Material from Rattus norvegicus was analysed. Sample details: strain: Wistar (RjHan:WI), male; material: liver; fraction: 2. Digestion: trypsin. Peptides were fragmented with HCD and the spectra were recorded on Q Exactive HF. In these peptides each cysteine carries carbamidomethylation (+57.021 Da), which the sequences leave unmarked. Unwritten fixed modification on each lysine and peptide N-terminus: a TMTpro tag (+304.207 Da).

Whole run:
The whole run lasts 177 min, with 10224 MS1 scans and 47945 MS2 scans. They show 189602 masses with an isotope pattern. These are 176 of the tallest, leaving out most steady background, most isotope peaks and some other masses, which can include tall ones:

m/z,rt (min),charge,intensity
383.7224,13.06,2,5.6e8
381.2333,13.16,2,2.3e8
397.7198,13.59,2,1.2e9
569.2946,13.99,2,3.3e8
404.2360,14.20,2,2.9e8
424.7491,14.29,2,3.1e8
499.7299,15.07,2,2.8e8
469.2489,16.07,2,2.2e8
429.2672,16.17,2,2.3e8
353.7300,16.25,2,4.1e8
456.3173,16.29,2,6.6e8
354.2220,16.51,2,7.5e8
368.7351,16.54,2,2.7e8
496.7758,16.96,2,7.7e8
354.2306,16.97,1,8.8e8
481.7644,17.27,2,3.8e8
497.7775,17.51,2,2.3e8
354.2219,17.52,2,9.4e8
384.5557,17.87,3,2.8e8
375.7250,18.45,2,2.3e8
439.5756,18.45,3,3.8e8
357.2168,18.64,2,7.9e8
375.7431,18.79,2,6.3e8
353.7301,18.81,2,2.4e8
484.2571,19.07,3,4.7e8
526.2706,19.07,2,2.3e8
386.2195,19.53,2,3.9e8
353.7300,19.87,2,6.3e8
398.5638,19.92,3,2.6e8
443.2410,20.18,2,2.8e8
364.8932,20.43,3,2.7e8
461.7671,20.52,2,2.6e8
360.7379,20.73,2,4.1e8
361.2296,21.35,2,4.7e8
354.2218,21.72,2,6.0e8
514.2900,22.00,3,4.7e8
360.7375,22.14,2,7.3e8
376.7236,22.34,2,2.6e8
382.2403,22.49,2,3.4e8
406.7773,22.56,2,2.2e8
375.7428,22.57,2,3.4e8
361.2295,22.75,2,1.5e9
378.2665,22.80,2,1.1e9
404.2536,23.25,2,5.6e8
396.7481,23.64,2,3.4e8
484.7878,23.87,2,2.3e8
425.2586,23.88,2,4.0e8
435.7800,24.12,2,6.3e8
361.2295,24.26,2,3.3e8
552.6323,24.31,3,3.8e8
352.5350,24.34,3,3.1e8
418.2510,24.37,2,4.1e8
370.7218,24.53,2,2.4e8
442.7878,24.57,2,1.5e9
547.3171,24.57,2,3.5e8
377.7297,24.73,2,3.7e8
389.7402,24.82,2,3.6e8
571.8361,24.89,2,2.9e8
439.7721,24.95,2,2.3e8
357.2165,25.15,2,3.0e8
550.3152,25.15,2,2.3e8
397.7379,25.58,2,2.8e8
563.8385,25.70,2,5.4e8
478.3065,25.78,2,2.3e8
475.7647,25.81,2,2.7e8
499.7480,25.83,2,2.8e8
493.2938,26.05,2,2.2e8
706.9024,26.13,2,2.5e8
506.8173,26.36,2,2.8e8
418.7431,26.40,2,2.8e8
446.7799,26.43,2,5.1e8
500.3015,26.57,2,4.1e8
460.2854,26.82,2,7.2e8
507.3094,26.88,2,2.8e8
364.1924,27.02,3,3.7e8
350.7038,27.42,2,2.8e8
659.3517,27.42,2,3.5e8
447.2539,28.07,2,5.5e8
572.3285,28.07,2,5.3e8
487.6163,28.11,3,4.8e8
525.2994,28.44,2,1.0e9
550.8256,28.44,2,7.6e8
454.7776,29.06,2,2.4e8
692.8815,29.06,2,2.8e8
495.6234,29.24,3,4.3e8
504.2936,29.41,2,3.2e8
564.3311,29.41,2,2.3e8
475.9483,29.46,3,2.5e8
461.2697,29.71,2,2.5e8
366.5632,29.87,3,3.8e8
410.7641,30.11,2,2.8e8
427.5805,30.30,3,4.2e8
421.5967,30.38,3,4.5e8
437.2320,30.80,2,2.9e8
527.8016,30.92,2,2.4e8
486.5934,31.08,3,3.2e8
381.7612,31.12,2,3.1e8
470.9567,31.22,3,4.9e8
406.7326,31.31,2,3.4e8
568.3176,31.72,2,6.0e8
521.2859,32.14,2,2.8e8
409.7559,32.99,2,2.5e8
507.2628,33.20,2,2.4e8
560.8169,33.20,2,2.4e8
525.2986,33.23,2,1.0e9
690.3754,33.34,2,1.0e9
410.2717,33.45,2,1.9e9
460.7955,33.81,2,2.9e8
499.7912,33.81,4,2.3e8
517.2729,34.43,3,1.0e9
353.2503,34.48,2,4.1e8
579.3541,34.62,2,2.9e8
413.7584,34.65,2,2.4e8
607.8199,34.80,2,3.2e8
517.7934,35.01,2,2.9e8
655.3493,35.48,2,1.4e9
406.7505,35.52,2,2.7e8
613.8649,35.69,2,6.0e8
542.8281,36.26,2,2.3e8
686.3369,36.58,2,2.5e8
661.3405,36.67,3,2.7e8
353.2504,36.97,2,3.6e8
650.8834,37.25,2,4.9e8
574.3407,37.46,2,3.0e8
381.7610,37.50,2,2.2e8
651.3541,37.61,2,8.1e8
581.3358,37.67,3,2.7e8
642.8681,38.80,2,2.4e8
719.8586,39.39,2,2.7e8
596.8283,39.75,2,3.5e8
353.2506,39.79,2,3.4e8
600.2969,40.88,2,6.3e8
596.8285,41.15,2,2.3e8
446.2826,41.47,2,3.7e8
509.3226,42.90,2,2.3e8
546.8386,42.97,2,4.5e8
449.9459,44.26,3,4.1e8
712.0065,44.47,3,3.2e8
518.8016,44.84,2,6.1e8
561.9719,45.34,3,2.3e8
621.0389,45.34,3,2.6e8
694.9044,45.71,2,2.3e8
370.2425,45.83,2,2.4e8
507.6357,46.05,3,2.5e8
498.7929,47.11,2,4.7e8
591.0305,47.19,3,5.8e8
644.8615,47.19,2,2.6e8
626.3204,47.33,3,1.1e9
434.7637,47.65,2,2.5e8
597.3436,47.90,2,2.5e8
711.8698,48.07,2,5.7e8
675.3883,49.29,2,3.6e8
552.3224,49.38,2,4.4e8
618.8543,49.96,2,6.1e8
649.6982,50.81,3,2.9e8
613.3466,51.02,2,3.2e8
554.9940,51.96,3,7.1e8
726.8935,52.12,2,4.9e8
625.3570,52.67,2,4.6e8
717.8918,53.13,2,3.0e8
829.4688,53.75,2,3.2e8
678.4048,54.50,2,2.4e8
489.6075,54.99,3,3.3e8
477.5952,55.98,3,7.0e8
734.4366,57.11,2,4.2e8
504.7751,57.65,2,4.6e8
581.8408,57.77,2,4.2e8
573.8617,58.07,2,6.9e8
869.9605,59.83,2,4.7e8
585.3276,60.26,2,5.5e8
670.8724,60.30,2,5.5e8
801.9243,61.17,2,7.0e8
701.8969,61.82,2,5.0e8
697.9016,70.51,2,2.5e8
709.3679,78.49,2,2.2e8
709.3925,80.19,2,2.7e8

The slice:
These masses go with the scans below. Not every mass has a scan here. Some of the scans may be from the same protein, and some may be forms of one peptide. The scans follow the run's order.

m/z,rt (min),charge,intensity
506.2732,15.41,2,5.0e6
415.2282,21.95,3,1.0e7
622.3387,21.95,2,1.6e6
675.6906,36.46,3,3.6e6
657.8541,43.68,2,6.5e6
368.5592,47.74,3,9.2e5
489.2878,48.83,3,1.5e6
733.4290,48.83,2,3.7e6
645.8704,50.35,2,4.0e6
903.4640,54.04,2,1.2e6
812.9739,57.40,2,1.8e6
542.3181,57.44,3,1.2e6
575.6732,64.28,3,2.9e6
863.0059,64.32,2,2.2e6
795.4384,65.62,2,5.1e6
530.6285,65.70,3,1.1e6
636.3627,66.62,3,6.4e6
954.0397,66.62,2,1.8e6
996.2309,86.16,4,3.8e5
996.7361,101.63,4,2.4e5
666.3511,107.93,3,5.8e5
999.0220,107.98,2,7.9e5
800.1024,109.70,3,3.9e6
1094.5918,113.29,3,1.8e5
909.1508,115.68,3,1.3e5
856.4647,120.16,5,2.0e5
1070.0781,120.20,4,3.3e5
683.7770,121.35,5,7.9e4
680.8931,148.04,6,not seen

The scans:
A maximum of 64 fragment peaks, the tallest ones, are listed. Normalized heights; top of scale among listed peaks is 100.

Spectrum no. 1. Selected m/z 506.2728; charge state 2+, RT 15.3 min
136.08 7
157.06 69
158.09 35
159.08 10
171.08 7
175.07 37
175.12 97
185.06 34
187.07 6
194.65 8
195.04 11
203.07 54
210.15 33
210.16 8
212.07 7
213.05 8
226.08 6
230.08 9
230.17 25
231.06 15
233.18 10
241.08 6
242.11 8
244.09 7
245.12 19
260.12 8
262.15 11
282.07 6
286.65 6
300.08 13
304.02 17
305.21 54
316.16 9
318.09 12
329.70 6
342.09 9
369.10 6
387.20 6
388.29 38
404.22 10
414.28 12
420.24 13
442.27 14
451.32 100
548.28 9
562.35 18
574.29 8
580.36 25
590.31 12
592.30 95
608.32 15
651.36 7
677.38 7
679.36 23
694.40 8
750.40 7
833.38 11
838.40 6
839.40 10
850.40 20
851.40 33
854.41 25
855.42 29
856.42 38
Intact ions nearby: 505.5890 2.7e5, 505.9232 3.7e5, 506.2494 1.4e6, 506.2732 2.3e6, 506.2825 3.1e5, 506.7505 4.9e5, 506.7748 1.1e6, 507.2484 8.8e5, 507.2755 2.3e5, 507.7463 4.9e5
Call: DSTAASR
Match probability: 95%
Alternatives: nothing close
Protein: Phosphatidylinositol-binding clathrin assembly protein (Picalm, O55012)
Fragment assignments:
175.12 → y1+
262.15 → y2+
404.22 → y4+
592.30 → y6+
420.24 → b1+
608.32 → b3+
679.36 → b4+
750.40 → b5+
158.09 → y1-NH3+
245.12 → y2-NH3+
316.16 → y3-NH3+
387.20 → y4-NH3+
574.29 → y6-H2O+
590.31 → b3-H2O+
651.36 → a4+
242.11 → int STA-H2O
260.12 → int STA
305.21 → cleaved tag

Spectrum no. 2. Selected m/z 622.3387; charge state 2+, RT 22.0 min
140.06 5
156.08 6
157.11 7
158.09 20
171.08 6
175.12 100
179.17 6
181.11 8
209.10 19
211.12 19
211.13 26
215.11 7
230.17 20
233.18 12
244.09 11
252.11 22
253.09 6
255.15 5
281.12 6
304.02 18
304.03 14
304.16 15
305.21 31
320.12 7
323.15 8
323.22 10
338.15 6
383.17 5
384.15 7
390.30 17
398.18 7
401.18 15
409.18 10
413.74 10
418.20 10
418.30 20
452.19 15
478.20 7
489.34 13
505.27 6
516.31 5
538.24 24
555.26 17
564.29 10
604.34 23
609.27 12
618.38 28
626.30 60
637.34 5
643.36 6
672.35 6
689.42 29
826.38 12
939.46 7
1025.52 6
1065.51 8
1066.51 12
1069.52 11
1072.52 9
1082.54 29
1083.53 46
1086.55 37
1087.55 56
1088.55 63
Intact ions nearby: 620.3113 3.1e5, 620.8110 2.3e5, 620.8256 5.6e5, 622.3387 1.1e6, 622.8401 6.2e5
Call: LAEAHNER
Match probability: 99%
Alternatives: nothing close
Protein: O-phosphoseryl-tRNA(Sec) selenium transferase (Sepsecs, A6IJH3)
Fragment assignments:
175.12 → y1+
304.16 → y2+
418.20 → y3+
555.26 → y4+
626.30 → y5+
826.38 → y7+
418.30 → b1+
489.34 → b2+
618.38 → b3+
689.42 → b4+
413.74 → b5++
157.11 → y1-H2O+
158.09 → y1-NH3+
401.18 → y3-NH3+
538.24 → y4-NH3+
609.27 → y5-NH3+
390.30 → a1+
323.15 → int AHN
338.15 → int EAH
409.18 → int AEAH
452.19 → int EAHN
305.21 → cleaved tag

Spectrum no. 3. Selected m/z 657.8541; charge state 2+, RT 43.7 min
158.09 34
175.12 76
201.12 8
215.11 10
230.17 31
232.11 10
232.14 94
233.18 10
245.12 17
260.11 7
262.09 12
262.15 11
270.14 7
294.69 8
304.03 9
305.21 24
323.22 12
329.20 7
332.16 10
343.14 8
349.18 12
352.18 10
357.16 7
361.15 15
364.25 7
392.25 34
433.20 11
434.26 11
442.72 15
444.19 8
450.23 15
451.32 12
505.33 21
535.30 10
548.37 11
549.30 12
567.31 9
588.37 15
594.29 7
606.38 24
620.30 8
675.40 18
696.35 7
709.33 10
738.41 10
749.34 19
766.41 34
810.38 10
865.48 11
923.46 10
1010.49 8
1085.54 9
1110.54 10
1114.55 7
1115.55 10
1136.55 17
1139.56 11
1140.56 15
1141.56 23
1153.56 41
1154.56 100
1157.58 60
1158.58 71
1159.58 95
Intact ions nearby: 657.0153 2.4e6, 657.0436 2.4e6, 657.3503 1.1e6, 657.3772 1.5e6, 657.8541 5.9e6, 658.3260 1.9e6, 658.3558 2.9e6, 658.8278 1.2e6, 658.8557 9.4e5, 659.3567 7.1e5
Call: SLTCVTSSR
Match probability: 99%
Alternatives: nothing close
Protein: Glycine cleavage system P protein (Gldc, D4A5Q9)
Fragment assignments:
175.12 → y1+
262.15 → y2+
349.18 → y3+
450.23 → y4+
549.30 → y5+
709.33 → y6+
810.38 → y7+
923.46 → y8+
392.25 → b1+
505.33 → b2+
606.38 → b3+
766.41 → b4+
865.48 → b5+
158.09 → y1-NH3+
245.12 → y2-NH3+
332.16 → y3-NH3+
433.20 → y4-NH3+
588.37 → b3-H2O+
364.25 → a1+
738.41 → a4+
343.14 → int TCV-H2O
361.15 → int TCV
305.21 → cleaved tag

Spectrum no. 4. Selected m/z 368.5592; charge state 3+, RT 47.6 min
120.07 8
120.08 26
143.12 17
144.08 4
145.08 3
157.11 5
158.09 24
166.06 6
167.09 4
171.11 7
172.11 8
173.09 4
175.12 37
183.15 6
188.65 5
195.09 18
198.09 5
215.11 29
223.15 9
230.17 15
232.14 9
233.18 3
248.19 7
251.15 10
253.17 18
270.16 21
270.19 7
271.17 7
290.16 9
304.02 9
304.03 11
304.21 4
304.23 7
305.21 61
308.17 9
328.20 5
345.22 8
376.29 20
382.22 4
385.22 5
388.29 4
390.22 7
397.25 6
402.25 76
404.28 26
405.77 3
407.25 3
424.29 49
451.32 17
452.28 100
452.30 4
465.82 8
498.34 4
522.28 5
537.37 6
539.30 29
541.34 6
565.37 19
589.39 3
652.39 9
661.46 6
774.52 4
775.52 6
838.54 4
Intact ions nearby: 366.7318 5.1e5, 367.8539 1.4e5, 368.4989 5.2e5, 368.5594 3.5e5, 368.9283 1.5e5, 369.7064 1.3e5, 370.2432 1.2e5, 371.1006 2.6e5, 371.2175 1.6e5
Call: FIHGIGR
Match probability: 99%
Alternatives: nothing close
Protein: O-phosphoseryl-tRNA(Sec) selenium transferase (Sepsecs, A6IJH3)
Fragment assignments:
175.12 → y1+
232.14 → y2+
345.22 → y3+
402.25 → y4+
539.30 → y5+
270.16 → y5++
652.39 → y6+
452.28 → b1+
565.37 → b2+
157.11 → y1-H2O+
158.09 → y1-NH3+
215.11 → y2-NH3+
328.20 → y3-NH3+
385.22 → y4-NH3+
522.28 → y5-NH3+
424.29 → a1+
537.37 → a2+
143.12 → int GI-CO
167.09 → int HG-CO
171.11 → int GI
195.09 → int HG
223.15 → int IH-CO
251.15 → int IH
308.17 → int IHG
120.08 → immonium F
305.21 → cleaved tag

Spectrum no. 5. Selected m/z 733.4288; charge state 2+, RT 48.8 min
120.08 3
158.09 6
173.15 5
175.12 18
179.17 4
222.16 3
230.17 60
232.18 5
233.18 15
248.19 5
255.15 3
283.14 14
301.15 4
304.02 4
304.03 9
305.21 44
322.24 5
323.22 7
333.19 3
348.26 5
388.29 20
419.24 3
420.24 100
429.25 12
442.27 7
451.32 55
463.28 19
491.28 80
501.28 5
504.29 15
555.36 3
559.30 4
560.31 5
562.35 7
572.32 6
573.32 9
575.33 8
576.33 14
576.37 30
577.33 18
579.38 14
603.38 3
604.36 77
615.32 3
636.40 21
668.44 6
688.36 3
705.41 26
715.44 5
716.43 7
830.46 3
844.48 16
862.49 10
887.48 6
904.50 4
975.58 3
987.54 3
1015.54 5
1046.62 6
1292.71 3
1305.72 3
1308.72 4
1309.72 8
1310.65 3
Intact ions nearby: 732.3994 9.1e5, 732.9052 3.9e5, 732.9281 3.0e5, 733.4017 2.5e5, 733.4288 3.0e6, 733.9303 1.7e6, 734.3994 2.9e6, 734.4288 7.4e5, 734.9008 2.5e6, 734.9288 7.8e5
Call: DALEPGQK
Match probability: 99%
Alternatives: nothing close
Protein: Adenine phosphoribosyltransferase (Aprt, P36972)
Fragment assignments:
451.32 → y1+
579.38 → y2+
636.40 → y3+
862.49 → y5+
975.58 → y6+
1046.62 → y7+
420.24 → b1+
491.28 → b2+
604.36 → b3+
830.46 → b5+
887.48 → b6+
1015.54 → b7+
562.35 → y2-NH3+
715.44 → y4-H2O+
716.43 → y4-NH3+
844.48 → y5-H2O+
463.28 → a2+
576.37 → a3+
987.54 → a7+
283.14 → int PGQ
305.21 → cleaved tag

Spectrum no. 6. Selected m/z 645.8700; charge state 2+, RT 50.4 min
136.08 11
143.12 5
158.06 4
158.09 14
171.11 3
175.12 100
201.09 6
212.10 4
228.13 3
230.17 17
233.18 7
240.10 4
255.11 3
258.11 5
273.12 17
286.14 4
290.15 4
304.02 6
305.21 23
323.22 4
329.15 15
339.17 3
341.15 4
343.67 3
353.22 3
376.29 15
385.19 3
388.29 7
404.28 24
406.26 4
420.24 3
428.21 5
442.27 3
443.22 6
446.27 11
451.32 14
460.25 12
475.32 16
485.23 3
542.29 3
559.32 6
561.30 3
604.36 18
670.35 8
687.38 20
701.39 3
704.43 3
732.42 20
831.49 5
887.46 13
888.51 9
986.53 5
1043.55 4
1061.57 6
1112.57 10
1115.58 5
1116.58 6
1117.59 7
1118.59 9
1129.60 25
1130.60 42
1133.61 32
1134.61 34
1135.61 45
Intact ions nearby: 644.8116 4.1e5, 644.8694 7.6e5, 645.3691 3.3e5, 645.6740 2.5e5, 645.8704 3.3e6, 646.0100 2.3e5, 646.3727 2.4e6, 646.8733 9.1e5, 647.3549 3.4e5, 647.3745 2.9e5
Call: VAEQVGIDR
Match probability: 99%
Alternatives: nothing close
Protein: Phosphatidylinositol-binding clathrin assembly protein (Picalm, O55012)
Fragment assignments:
175.12 → y1+
290.15 → y2+
460.25 → y4+
559.32 → y5+
687.38 → y6+
887.46 → y8+
404.28 → b1+
475.32 → b2+
604.36 → b3+
732.42 → b4+
831.49 → b5+
888.51 → b6+
158.09 → y1-NH3+
273.12 → y2-NH3+
443.22 → y4-NH3+
542.29 → y5-NH3+
670.35 → y6-NH3+
376.29 → a1+
704.43 → a4+
143.12 → int GI-CO
171.11 → int GI
201.09 → int AE
228.13 → int QV
240.10 → int EQ-H2O
258.11 → int EQ
286.14 → int GID
329.15 → int AEQ
428.21 → int AEQV
305.21 → cleaved tag

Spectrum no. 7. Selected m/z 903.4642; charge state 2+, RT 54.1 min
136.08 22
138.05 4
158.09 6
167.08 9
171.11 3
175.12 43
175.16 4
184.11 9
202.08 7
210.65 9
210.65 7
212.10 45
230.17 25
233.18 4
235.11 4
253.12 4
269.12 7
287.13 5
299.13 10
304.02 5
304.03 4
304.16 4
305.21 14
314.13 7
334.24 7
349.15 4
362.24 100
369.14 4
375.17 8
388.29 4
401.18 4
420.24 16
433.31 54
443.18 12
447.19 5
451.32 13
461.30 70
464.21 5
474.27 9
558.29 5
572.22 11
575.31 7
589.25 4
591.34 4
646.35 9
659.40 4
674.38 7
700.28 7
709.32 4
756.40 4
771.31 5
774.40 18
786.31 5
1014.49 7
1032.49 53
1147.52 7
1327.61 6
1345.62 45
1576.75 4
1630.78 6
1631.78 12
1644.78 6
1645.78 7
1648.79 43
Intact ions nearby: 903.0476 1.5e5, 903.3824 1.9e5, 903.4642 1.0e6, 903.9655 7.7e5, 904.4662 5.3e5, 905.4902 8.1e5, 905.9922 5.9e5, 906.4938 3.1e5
Call: GVPTDEEQATGLER
Match probability: 99%
Alternatives: nothing close
Protein: Cytochrome c oxidase subunit 5B, mitochondrial (Cox5b, P12075)
Fragment assignments:
175.12 → y1+
304.16 → y2+
474.27 → y4+
575.31 → y5+
646.35 → y6+
774.40 → y7+
1032.49 → y9+
1147.52 → y10+
1345.62 → y12+
362.24 → b1+
461.30 → b2+
659.40 → b4+
158.09 → y1-NH3+
287.13 → y2-NH3+
558.29 → y5-NH3+
756.40 → y7-H2O+
1014.49 → y9-H2O+
1327.61 → y12-H2O+
334.24 → a1+
433.31 → a2+
171.11 → int GL
314.13 → int PTD
443.18 → int PTDE
572.22 → int PTDEE
700.28 → int PTDEEQ
305.21 → cleaved tag

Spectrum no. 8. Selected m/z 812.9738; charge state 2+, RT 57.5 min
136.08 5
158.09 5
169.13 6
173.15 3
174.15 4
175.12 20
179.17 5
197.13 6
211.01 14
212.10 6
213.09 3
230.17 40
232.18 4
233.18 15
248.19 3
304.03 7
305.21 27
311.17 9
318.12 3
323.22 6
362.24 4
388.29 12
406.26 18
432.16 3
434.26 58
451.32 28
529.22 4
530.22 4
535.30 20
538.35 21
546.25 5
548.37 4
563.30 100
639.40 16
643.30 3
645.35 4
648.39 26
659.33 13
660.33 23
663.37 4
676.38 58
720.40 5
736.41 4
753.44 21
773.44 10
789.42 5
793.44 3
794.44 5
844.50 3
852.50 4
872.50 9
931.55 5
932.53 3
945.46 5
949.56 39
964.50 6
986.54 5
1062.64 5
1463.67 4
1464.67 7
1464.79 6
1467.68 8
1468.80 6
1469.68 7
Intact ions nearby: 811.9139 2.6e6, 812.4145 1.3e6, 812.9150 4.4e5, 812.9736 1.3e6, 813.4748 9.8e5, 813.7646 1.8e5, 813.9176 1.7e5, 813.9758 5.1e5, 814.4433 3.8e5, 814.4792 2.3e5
Call: EELPVNTSK
Match probability: 99%
Alternatives: nothing close
Protein: Protein LYRIC (Mtdh, Q9Z1W6)
Fragment assignments:
451.32 → y1+
538.35 → y2+
639.40 → y3+
753.44 → y4+
852.50 → y5+
949.56 → y6+
1062.64 → y7+
434.26 → b1+
563.30 → b2+
676.38 → b3+
773.44 → b4+
872.50 → b5+
736.41 → y4-NH3+
931.55 → y6-H2O+
932.53 → y6-NH3+
406.26 → a1+
535.30 → a2+
648.39 → a3+
844.50 → a5+
169.13 → int PV-CO
197.13 → int PV
311.17 → int PVN
305.21 → cleaved tag

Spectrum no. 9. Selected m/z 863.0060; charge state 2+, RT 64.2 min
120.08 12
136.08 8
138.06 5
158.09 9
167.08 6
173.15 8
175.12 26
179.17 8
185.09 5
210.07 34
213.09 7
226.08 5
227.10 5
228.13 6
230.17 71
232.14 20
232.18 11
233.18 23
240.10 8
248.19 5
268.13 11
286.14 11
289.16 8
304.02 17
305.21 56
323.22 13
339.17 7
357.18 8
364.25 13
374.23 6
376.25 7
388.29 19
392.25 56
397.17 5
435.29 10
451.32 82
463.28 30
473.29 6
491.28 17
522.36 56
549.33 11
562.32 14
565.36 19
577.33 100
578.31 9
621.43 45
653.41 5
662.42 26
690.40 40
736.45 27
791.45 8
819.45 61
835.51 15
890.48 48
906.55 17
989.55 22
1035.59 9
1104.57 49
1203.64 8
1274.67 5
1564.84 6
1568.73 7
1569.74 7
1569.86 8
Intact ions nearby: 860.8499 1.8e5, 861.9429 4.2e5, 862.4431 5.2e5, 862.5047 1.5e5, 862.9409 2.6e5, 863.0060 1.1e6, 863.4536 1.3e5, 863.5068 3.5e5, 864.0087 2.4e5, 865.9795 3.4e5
Call: SANIEAVDVAK
Match probability: 99%
Alternatives: nothing close
Protein: Glycine cleavage system P protein (Gldc, D4A5Q9)
Fragment assignments:
451.32 → y1+
522.36 → y2+
621.43 → y3+
736.45 → y4+
835.51 → y5+
906.55 → y6+
1035.59 → y7+
392.25 → b1+
463.28 → b2+
577.33 → b3+
690.40 → b4+
819.45 → b5+
890.48 → b6+
989.55 → b7+
1104.57 → b8+
1203.64 → b9+
1274.67 → b10+
364.25 → a1+
435.29 → a2+
549.33 → a3+
791.45 → a5+
228.13 → int NI
286.14 → int AVD
339.17 → int NIE-H2O
357.18 → int NIE
305.21 → cleaved tag

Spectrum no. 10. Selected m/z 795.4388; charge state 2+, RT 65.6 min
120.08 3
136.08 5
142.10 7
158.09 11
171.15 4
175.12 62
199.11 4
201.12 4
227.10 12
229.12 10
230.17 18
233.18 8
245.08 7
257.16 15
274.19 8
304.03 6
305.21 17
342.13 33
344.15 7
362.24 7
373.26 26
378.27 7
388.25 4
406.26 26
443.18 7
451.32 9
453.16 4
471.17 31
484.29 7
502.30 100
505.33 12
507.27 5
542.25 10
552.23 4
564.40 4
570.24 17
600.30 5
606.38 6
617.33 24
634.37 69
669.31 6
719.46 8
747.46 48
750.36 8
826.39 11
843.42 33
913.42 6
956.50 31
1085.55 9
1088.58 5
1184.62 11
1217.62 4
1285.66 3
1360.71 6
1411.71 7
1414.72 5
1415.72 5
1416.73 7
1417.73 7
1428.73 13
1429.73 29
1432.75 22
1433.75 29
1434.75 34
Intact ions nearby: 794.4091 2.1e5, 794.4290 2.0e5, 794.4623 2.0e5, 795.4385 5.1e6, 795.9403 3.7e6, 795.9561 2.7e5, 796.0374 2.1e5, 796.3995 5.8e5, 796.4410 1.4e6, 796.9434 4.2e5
Call: TVEIPEDEVVR
Match probability: 99%
Alternatives: nothing close
Protein: Protein LYRIC (Mtdh, Q9Z1W6)
Fragment assignments:
175.12 → y1+
274.19 → y2+
373.26 → y3+
502.30 → y4+
617.33 → y5+
843.42 → y7+
956.50 → y8+
1085.55 → y9+
1184.62 → y10+
406.26 → b1+
505.33 → b2+
634.37 → b3+
747.46 → b4+
1088.58 → b7+
1217.62 → b8+
158.09 → y1-NH3+
257.16 → y2-NH3+
484.29 → y4-H2O+
600.30 → y5-NH3+
826.39 → y7-NH3+
378.27 → a1+
606.38 → a3+
719.46 → a4+
199.11 → int PE-CO
201.12 → int VE-CO
227.10 → int PE
229.12 → int VE
245.08 → int ED
342.13 → int PED
344.15 → int DEV
471.17 → int PEDE
570.24 → int PEDEV
669.31 → int PEDEVV
305.21 → cleaved tag

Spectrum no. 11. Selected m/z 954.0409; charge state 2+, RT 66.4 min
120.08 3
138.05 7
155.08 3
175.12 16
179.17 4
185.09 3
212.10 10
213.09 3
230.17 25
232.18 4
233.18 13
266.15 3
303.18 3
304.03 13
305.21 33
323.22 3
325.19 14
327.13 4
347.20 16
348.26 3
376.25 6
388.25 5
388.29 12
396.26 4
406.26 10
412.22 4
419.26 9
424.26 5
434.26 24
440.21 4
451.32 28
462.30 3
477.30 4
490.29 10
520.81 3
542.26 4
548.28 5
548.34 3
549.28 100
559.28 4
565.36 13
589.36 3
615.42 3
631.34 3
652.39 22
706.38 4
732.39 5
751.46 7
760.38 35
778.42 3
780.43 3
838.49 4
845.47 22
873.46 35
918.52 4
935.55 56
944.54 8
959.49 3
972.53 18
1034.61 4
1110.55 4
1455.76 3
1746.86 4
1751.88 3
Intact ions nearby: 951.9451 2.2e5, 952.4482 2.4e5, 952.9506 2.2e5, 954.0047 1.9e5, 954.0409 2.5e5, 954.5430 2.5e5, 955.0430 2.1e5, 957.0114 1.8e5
Call: EDPNLVPSVSNK
Match probability: 99%
Alternatives: nothing close
Protein: Cytochrome c oxidase subunit 5B, mitochondrial (Cox5b, P12075)
Fragment assignments:
451.32 → y1+
565.36 → y2+
652.39 → y3+
751.46 → y4+
838.49 → y5+
935.55 → y6+
1034.61 → y7+
434.26 → b1+
549.28 → b2+
760.38 → b4+
873.46 → b5+
972.53 → b6+
548.34 → y2-NH3+
918.52 → y6-NH3+
406.26 → a1+
732.39 → a4+
845.47 → a5+
944.54 → a6+
185.09 → int PS
212.10 → int PN
213.09 → int DP
325.19 → int PNL
327.13 → int DPN
424.26 → int PNLV
440.21 → int DPNL
305.21 → cleaved tag
Probable second peptide in the scan: NAVTQEFGPVPDTAR, charge 2, m/z 953.50; its peaks: y1+ 175.12, y3+ 347.20, b2+ 490.29, y5+ 559.28, b3+ 589.36, y9+ 959.49

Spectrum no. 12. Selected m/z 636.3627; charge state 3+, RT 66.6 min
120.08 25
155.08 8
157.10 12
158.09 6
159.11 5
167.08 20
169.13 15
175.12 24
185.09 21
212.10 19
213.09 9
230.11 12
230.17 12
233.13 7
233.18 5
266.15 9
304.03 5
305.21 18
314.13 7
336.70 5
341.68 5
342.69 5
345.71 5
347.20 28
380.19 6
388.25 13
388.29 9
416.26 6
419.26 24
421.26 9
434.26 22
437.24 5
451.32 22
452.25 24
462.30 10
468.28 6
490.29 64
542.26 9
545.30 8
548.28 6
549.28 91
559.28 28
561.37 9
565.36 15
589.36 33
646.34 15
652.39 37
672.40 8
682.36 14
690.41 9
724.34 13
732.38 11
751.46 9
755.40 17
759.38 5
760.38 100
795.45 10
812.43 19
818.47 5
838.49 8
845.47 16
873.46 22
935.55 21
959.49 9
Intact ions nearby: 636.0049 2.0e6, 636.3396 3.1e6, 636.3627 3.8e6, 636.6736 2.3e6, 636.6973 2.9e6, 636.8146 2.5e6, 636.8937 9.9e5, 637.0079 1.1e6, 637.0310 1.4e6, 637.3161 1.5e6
Same neutral mass as scan 11, in a different charge state and at about the same time. The peaks in common include that scan's b4+, b5+, y1+, y2+, y3+, y4+, y5+ and y6+.
Call: EDPNLVPSVSNK
Match probability: 99%
Alternatives: nothing close
Protein: Cytochrome c oxidase subunit 5B, mitochondrial (Cox5b, P12075)
Fragment assignments:
451.32 → y1+
565.36 → y2+
652.39 → y3+
751.46 → y4+
838.49 → y5+
935.55 → y6+
468.28 → y6++
421.26 → y9+++
434.26 → b1+
549.28 → b2+
646.34 → b3+
760.38 → b4+
873.46 → b5+
732.38 → a4+
845.47 → a5+
305.21 → cleaved tag
Probable second peptide in the scan: M(+15.99)PYTEAVIHEIQR, charge 3, m/z 636.34; its peaks: y1+ 175.12, y3+ 416.26, y4+ 545.30, y5+ 682.36, y6+ 795.45

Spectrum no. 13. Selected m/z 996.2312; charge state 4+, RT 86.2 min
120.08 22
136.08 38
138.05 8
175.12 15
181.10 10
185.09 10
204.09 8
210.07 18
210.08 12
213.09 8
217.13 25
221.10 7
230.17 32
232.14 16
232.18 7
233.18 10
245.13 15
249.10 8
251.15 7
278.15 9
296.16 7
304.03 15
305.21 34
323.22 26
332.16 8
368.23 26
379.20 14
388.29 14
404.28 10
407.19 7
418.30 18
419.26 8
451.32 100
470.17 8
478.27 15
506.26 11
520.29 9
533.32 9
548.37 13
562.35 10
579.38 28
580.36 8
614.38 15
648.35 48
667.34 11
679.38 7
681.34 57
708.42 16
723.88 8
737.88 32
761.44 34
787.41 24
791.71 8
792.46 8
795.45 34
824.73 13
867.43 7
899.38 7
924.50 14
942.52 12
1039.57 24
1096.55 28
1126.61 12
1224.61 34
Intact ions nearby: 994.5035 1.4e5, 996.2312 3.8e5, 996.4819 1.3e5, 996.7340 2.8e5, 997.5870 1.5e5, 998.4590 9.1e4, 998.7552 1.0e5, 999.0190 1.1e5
Call: IDDIYGDQHLVCTCPPM(+15.99)EVYESPFSEQK
Match probability: 99%
Alternatives: nothing close
Protein: Glycine cleavage system P protein (Gldc, D4A5Q9)
Fragment assignments:
451.32 → y1+
579.38 → y2+
708.42 → y3+
795.45 → y4+
942.52 → y5+
1039.57 → y6+
520.29 → y6++
1126.61 → y7+
418.30 → b1+
533.32 → b2+
648.35 → b3+
761.44 → b4+
924.50 → b5+
1096.55 → b7+
1224.61 → b8+
681.34 → b9++
737.88 → b10++
787.41 → b11++
867.43 → b12++
562.35 → y2-NH3+
185.09 → int SP
217.13 → int PF-CO
245.13 → int PF
251.15 → int HL
332.16 → int SPF
120.08 → immonium F
136.08 → immonium Y
305.21 → cleaved tag

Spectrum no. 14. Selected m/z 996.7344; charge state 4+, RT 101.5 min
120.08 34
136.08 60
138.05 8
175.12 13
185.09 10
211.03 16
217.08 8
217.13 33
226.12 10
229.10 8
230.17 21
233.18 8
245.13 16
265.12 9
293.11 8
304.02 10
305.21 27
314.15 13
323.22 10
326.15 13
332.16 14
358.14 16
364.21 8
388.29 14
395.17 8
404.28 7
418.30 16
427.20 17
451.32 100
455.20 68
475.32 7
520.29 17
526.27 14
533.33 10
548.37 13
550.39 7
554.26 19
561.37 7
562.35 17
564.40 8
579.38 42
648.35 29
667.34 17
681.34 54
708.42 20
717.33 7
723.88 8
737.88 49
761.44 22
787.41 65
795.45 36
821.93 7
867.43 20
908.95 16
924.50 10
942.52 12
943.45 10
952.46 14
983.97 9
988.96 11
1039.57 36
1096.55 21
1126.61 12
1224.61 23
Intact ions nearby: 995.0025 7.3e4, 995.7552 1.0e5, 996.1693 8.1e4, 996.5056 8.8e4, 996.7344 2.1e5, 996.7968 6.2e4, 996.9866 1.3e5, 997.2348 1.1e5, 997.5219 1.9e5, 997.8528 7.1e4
Call: IDDIYGDQHLVCTCPPM(+15.99)EVYESPFSEQK isolated at M+2
Match probability: 90%
Alternatives: nothing close
Protein: Glycine cleavage system P protein (Gldc, D4A5Q9)
Fragment assignments:
451.32 → y1+
579.38 → y2+
708.42 → y3+
795.45 → y4+
942.52 → y5+
1039.57 → y6+
520.29 → y6++
1126.61 → y7+
418.30 → b1+
533.33 → b2+
648.35 → b3+
761.44 → b4+
924.50 → b5+
1096.55 → b7+
1224.61 → b8+
681.34 → b9++
737.88 → b10++
787.41 → b11++
867.43 → b12++
561.37 → y2-H2O+
562.35 → y2-NH3+
908.95 → b13-H2O++
988.96 → b14-H2O++
185.09 → int SP
217.08 → int ES
217.13 → int PF-CO
245.13 → int PF
265.12 → int YE-CO
293.11 → int YE
314.15 → int SPF-H2O
332.16 → int SPF
120.08 → immonium F
136.08 → immonium Y
305.21 → cleaved tag

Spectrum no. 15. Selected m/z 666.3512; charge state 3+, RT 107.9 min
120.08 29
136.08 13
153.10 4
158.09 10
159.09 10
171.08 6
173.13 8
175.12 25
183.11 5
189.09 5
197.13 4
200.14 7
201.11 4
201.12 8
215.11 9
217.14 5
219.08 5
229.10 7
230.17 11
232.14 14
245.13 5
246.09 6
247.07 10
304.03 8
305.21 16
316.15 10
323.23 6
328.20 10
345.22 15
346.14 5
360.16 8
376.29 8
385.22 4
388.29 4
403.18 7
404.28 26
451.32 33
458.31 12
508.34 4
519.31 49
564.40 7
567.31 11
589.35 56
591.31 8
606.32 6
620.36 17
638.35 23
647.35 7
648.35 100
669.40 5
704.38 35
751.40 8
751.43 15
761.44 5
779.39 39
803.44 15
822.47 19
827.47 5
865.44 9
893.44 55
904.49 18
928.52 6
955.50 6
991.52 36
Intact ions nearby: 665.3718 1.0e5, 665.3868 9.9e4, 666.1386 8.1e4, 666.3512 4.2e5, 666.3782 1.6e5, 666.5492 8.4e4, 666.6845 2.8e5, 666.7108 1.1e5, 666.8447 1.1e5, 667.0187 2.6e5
Call: VDEMNISTVDMILGR
Match probability: 99%
Alternatives: nothing close
Protein: All-trans-retinol dehydrogenase [NAD(+)] ADH4 (Adh4, Q64563)
Fragment assignments:
175.12 → y1+
232.14 → y2+
345.22 → y3+
458.31 → y4+
589.35 → y5+
704.38 → y6+
803.44 → y7+
904.49 → y8+
991.52 → y9+
404.28 → b1+
519.31 → b2+
648.35 → b3+
779.39 → b4+
893.44 → b5+
158.09 → y1-NH3+
215.11 → y2-NH3+
328.20 → y3-NH3+
376.29 → a1+
620.36 → a3+
751.40 → a4+
865.44 → a5+
171.08 → int ST-H2O
173.13 → int IS-CO
183.11 → int IS-H2O
189.09 → int ST
201.12 → int IS
217.14 → int MI-CO
219.08 → int DM-CO
245.13 → int MI
246.09 → int MN
247.07 → int DM
316.15 → int TVD
346.14 → int VDM
360.16 → int DMI
403.18 → int STVD
305.21 → cleaved tag

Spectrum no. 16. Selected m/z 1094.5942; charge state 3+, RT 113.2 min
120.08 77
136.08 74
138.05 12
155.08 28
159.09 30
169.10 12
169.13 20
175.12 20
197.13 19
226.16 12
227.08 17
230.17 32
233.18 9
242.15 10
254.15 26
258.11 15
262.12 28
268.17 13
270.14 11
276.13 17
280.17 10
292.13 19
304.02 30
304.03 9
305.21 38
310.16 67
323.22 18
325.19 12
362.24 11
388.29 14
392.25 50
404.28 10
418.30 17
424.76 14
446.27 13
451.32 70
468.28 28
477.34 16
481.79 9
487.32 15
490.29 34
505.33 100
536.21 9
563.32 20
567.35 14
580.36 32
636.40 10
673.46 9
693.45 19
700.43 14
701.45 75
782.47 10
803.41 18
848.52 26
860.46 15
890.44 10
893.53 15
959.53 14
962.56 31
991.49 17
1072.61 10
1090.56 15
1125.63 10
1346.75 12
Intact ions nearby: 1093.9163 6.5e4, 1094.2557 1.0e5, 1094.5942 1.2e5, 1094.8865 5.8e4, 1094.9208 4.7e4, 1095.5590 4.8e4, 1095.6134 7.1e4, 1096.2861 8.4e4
Call: SIPVFNYQLYFQEPGVAEAELEK isolated at M+2
Match probability: 90%
Alternatives: nothing close
Protein: Bifunctional epoxide hydrolase 2 (Ephx2, P80299)
Fragment assignments:
451.32 → y1+
580.36 → y2+
693.45 → y3+
893.53 → y5+
1346.75 → y10+
392.25 → b1+
505.33 → b2+
701.45 → b4+
848.52 → b5+
962.56 → b6+
1125.63 → b7+
487.32 → b2-H2O+
477.34 → a2+
673.46 → a4+
155.08 → int PG
169.13 → int PV-CO
197.13 → int PV
242.15 → int QL
254.15 → int PGV
258.11 → int QE
262.12 → int FN
276.13 → int FQ
292.13 → int YQ
325.19 → int PGVA
120.08 → immonium F
136.08 → immonium Y
305.21 → cleaved tag

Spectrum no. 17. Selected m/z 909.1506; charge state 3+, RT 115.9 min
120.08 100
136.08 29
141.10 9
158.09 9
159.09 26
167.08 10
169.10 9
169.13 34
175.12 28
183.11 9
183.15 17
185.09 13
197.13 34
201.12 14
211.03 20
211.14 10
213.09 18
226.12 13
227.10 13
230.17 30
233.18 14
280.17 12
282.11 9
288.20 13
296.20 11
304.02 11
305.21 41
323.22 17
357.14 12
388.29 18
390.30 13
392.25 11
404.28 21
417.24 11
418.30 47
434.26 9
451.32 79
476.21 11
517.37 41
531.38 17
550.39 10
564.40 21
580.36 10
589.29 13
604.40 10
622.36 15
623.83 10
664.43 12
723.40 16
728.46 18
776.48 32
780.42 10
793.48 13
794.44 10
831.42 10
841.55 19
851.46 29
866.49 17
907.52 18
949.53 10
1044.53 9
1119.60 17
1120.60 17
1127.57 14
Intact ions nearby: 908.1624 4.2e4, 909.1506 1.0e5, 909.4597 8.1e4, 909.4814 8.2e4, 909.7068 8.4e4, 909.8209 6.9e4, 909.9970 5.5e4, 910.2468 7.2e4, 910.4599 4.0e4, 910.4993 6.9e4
Call: SMVTAGFEP(+15.99)VVIENVLEGDELR isolated at M+1
Match probability: 50%
Alternatives: anything else, probability 50%
Protein: O-phosphoseryl-tRNA(Sec) selenium transferase (Sepsecs, A6IJH3), if the peptide is right
Fragment assignments:
175.12 → y1+
288.20 → y2+
417.24 → y3+
589.29 → y5+
831.42 → y7+
1044.53 → y9+
392.25 → b1+
622.36 → b3+
723.40 → b4+
794.44 → b5+
851.46 → b6+
1127.57 → b8+
158.09 → y1-NH3+
120.08 → immonium F
305.21 → cleaved tag

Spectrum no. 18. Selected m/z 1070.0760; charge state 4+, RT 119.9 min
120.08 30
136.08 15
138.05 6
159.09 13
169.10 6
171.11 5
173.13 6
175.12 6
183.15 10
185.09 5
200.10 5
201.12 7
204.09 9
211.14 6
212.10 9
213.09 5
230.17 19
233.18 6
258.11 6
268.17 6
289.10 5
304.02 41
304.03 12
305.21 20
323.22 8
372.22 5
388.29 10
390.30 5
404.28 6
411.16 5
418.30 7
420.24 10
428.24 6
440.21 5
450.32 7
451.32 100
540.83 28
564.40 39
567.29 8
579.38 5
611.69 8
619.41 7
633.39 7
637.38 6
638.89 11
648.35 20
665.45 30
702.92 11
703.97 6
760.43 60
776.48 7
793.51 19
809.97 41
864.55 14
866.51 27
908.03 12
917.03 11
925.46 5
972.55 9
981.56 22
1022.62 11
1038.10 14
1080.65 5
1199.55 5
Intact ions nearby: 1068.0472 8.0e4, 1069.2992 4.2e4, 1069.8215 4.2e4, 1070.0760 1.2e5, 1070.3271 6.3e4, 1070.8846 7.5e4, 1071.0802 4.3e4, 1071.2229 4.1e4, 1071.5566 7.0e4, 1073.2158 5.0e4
Call: DLDKPVQDVITELTGGGVDFSLDCAGTAQTLK isolated at M+1
Match probability: 99%
Alternatives: nothing close
Protein: All-trans-retinol dehydrogenase [NAD(+)] ADH4 (Adh4, Q64563)
Fragment assignments:
451.32 → y1+
564.40 → y2+
665.45 → y3+
793.51 → y4+
864.55 → y5+
1022.62 → y7+
420.24 → b1+
648.35 → b3+
1080.65 → b4+
540.83 → b4++
638.89 → b6++
702.92 → b7++
760.43 → b8++
809.97 → b9++
866.51 → b10++
917.03 → b11++
981.56 → b12++
1038.10 → b13++
776.48 → y4-NH3+
908.03 → b11-H2O++
972.55 → b12-H2O++
173.13 → int SL-CO
200.10 → int AQ
201.12 → int SL
289.10 → int CAG
440.21 → int PVQD
120.08 → immonium F
305.21 → cleaved tag

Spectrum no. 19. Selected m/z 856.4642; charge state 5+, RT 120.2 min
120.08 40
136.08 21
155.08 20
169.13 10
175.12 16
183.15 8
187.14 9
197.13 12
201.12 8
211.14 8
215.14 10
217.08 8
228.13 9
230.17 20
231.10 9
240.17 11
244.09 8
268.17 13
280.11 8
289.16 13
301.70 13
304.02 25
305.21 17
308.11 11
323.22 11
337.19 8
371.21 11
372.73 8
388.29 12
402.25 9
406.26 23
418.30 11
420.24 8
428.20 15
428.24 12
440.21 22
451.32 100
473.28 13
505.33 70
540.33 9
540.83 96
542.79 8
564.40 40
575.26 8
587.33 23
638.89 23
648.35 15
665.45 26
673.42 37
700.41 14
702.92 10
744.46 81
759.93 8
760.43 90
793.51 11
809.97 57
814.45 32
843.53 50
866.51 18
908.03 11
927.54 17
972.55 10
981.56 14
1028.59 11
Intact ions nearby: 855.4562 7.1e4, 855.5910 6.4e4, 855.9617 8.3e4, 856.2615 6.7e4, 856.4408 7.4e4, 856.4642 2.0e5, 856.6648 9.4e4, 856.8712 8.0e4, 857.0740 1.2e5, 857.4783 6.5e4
Call: DLDKPVQDVITELTGGGVDFSLDCAGTAQTLK isolated at M+2
Match probability: 90%
Alternatives: nothing close
Protein: All-trans-retinol dehydrogenase [NAD(+)] ADH4 (Adh4, Q64563)
Fragment assignments:
451.32 → y1+
564.40 → y2+
665.45 → y3+
793.51 → y4+
420.24 → b1+
648.35 → b3+
540.83 → b4++
638.89 → b6++
702.92 → b7++
760.43 → b8++
809.97 → b9++
866.51 → b10++
981.56 → b12++
908.03 → b11-H2O++
972.55 → b12-H2O++
505.33 → a2+
169.13 → int PV-CO
187.14 → int IT-CO
197.13 → int PV
201.12 → int SL
215.14 → int IT
228.13 → int VQ
231.10 → int TE
244.09 → int QD
440.21 → int PVQD
744.46 → int DKPV
120.08 → immonium F
305.21 → cleaved tag

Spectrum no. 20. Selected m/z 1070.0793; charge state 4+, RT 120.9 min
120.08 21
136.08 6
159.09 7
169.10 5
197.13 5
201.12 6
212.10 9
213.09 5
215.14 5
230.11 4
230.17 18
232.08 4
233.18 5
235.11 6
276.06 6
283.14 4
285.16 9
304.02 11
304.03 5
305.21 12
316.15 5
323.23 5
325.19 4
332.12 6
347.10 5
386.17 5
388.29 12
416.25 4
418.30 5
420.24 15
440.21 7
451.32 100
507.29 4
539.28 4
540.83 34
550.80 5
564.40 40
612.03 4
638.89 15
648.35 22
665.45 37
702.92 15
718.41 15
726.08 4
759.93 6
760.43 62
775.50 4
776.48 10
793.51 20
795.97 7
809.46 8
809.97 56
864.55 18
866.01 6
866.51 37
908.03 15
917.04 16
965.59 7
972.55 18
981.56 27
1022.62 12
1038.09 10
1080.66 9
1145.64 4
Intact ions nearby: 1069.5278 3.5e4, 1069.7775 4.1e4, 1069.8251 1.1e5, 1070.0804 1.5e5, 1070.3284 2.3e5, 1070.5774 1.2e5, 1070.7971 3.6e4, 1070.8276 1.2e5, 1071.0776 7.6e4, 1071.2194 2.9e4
Call: DLDKPVQDVITELTGGGVDFSLDCAGTAQTLK isolated at M+1
Match probability: 99%
Alternatives: nothing close
Protein: All-trans-retinol dehydrogenase [NAD(+)] ADH4 (Adh4, Q64563)
Fragment assignments:
451.32 → y1+
564.40 → y2+
665.45 → y3+
793.51 → y4+
864.55 → y5+
965.59 → y6+
1022.62 → y7+
420.24 → b1+
648.35 → b3+
1080.66 → b4+
540.83 → b4++
638.89 → b6++
702.92 → b7++
760.43 → b8++
809.97 → b9++
866.51 → b10++
917.04 → b11++
981.56 → b12++
1038.09 → b13++
1145.64 → b16++
775.50 → y4-H2O+
776.48 → y4-NH3+
908.03 → b11-H2O++
972.55 → b12-H2O++
197.13 → int PV
201.12 → int SL
212.10 → int QT-H2O
215.14 → int IT
230.11 → int QT
232.08 → int CA
235.11 → int FS
276.06 → int DC
316.15 → int SLD
325.19 → int PVQ
347.10 → int DCA
440.21 → int PVQD
539.28 → int PVQDV
120.08 → immonium F
305.21 → cleaved tag

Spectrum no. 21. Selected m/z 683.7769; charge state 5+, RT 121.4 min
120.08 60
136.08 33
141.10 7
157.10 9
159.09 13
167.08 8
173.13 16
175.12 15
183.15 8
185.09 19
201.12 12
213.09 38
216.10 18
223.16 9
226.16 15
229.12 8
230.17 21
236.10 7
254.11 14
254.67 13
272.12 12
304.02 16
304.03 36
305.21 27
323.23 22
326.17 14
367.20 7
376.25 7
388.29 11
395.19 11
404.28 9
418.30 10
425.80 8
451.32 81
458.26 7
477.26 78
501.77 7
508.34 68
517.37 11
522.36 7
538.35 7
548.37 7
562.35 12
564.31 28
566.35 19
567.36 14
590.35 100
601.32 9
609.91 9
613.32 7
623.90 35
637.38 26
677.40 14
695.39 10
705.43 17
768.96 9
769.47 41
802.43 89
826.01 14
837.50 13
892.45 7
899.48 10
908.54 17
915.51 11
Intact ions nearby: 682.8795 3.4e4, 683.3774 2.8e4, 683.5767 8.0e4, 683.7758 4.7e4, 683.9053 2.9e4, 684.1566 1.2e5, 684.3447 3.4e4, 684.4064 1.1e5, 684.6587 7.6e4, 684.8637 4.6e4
Call: GDIPDLSQAPSSLLDALEQHLASLEGK isolated at M+2
Match probability: 90%
Alternatives: nothing close
Protein: Phosphatidylinositol-binding clathrin assembly protein (Picalm, O55012)
Fragment assignments:
451.32 → y1+
226.16 → y1++
508.34 → y2+
254.67 → y2++
637.38 → y3+
837.50 → y5+
908.54 → y6+
477.26 → b2+
590.35 → b3+
802.43 → b5+
915.51 → b6+
562.35 → a3+
254.11 → int PSS-H2O
272.12 → int PSS
326.17 → int DIP
613.32 → int PSSLLD
305.21 → cleaved tag

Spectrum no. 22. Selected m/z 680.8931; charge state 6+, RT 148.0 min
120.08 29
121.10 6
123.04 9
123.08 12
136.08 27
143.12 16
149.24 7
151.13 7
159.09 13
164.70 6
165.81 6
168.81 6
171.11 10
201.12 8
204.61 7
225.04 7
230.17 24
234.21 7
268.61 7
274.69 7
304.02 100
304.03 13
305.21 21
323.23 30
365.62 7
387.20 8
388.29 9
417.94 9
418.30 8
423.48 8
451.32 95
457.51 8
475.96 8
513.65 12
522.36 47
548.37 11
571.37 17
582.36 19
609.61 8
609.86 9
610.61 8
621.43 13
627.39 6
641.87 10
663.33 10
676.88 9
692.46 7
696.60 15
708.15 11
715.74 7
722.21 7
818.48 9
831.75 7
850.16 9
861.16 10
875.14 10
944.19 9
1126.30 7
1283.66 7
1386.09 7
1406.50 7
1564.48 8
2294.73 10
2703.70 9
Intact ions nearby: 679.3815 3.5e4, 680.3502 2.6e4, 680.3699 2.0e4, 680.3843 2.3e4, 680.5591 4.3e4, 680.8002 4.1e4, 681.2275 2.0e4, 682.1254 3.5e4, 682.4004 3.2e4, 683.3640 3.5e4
Call: no peptide assigned

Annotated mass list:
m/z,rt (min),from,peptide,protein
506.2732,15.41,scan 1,DSTAASR,Picalm
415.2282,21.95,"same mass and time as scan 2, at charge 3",LAEAHNER,Sepsecs
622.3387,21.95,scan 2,LAEAHNER,Sepsecs
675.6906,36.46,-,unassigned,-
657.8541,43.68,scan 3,SLTCVTSSR,Gldc
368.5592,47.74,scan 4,FIHGIGR,Sepsecs
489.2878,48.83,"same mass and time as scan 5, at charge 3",DALEPGQK,Aprt
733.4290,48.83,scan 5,DALEPGQK,Aprt
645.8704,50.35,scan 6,VAEQVGIDR,Picalm
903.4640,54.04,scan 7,GVPTDEEQATGLER,Cox5b
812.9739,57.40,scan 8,EELPVNTSK,Mtdh
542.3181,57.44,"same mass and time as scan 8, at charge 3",EELPVNTSK,Mtdh
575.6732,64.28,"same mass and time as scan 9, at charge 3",SANIEAVDVAK,Gldc
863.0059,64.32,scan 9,SANIEAVDVAK,Gldc
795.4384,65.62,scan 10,TVEIPEDEVVR,Mtdh
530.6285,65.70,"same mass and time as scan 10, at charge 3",TVEIPEDEVVR,Mtdh
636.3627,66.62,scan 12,EDPNLVPSVSNK,Cox5b
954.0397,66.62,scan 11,EDPNLVPSVSNK,Cox5b
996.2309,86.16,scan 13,IDDIYGDQHLVCTCPPM(+15.99)EVYESPFSEQK,Gldc
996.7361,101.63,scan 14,IDDIYGDQHLVCTCPPM(+15.99)EVYESPFSEQK isolated at M+2,Gldc
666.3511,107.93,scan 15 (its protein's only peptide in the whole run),VDEMNISTVDMILGR,Adh4 (rests on one peptide)
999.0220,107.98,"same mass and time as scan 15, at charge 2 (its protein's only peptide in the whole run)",VDEMNISTVDMILGR,Adh4 (rests on one peptide)
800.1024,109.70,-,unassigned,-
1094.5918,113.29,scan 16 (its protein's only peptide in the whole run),SIPVFNYQLYFQEPGVAEAELEK isolated at M+2,Ephx2 (rests on one peptide)
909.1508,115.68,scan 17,SMVTAGFEP(+15.99)VVIENVLEGDELR isolated at M+1 (uncertain),"Sepsecs, if the peptide is right"
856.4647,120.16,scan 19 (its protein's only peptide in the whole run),DLDKPVQDVITELTGGGVDFSLDCAGTAQTLK isolated at M+2,Adh4 (rests on one peptide)
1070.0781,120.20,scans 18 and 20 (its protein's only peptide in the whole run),DLDKPVQDVITELTGGGVDFSLDCAGTAQTLK isolated at M+1,Adh4 (rests on one peptide)
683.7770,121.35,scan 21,GDIPDLSQAPSSLLDALEQHLASLEGK isolated at M+2,Picalm
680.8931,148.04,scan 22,unassigned,-

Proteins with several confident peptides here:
- Scans 1, 6 and 21: 3 peptides of Phosphatidylinositol-binding clathrin assembly protein (Picalm, O55012). These scans cover residues 253-288 and 292-298 of its 640 residues.
- Scans 2 and 4: 2 peptides of O-phosphoseryl-tRNA(Sec) selenium transferase (Sepsecs, A6IJH3). These scans cover residues 91-97 and 355-362 of its 504 residues. Scan 17 may belong here too.
- Scans 3, 9, 13 and 14: 3 peptides of Glycine cleavage system P protein (Gldc, D4A5Q9). These scans cover residues 792-802, 870-878 and 908-935 of its 939 residues.
- Scans 7, 11 and 12: 2 peptides of Cytochrome c oxidase subunit 5B, mitochondrial (Cox5b, P12075). These scans cover residues 36-49 and 75-86 of its 129 residues.
- Scans 8 and 10: 2 peptides of Protein LYRIC (Mtdh, Q9Z1W6). These scans cover residues 131-141 and 470-478 of its 581 residues.
- Scans 15, 18, 19 and 20: 2 peptides of All-trans-retinol dehydrogenase [NAD(+)] ADH4 (Adh4, Q64563). These scans cover residues 250-281 and 301-315 of its 377 residues.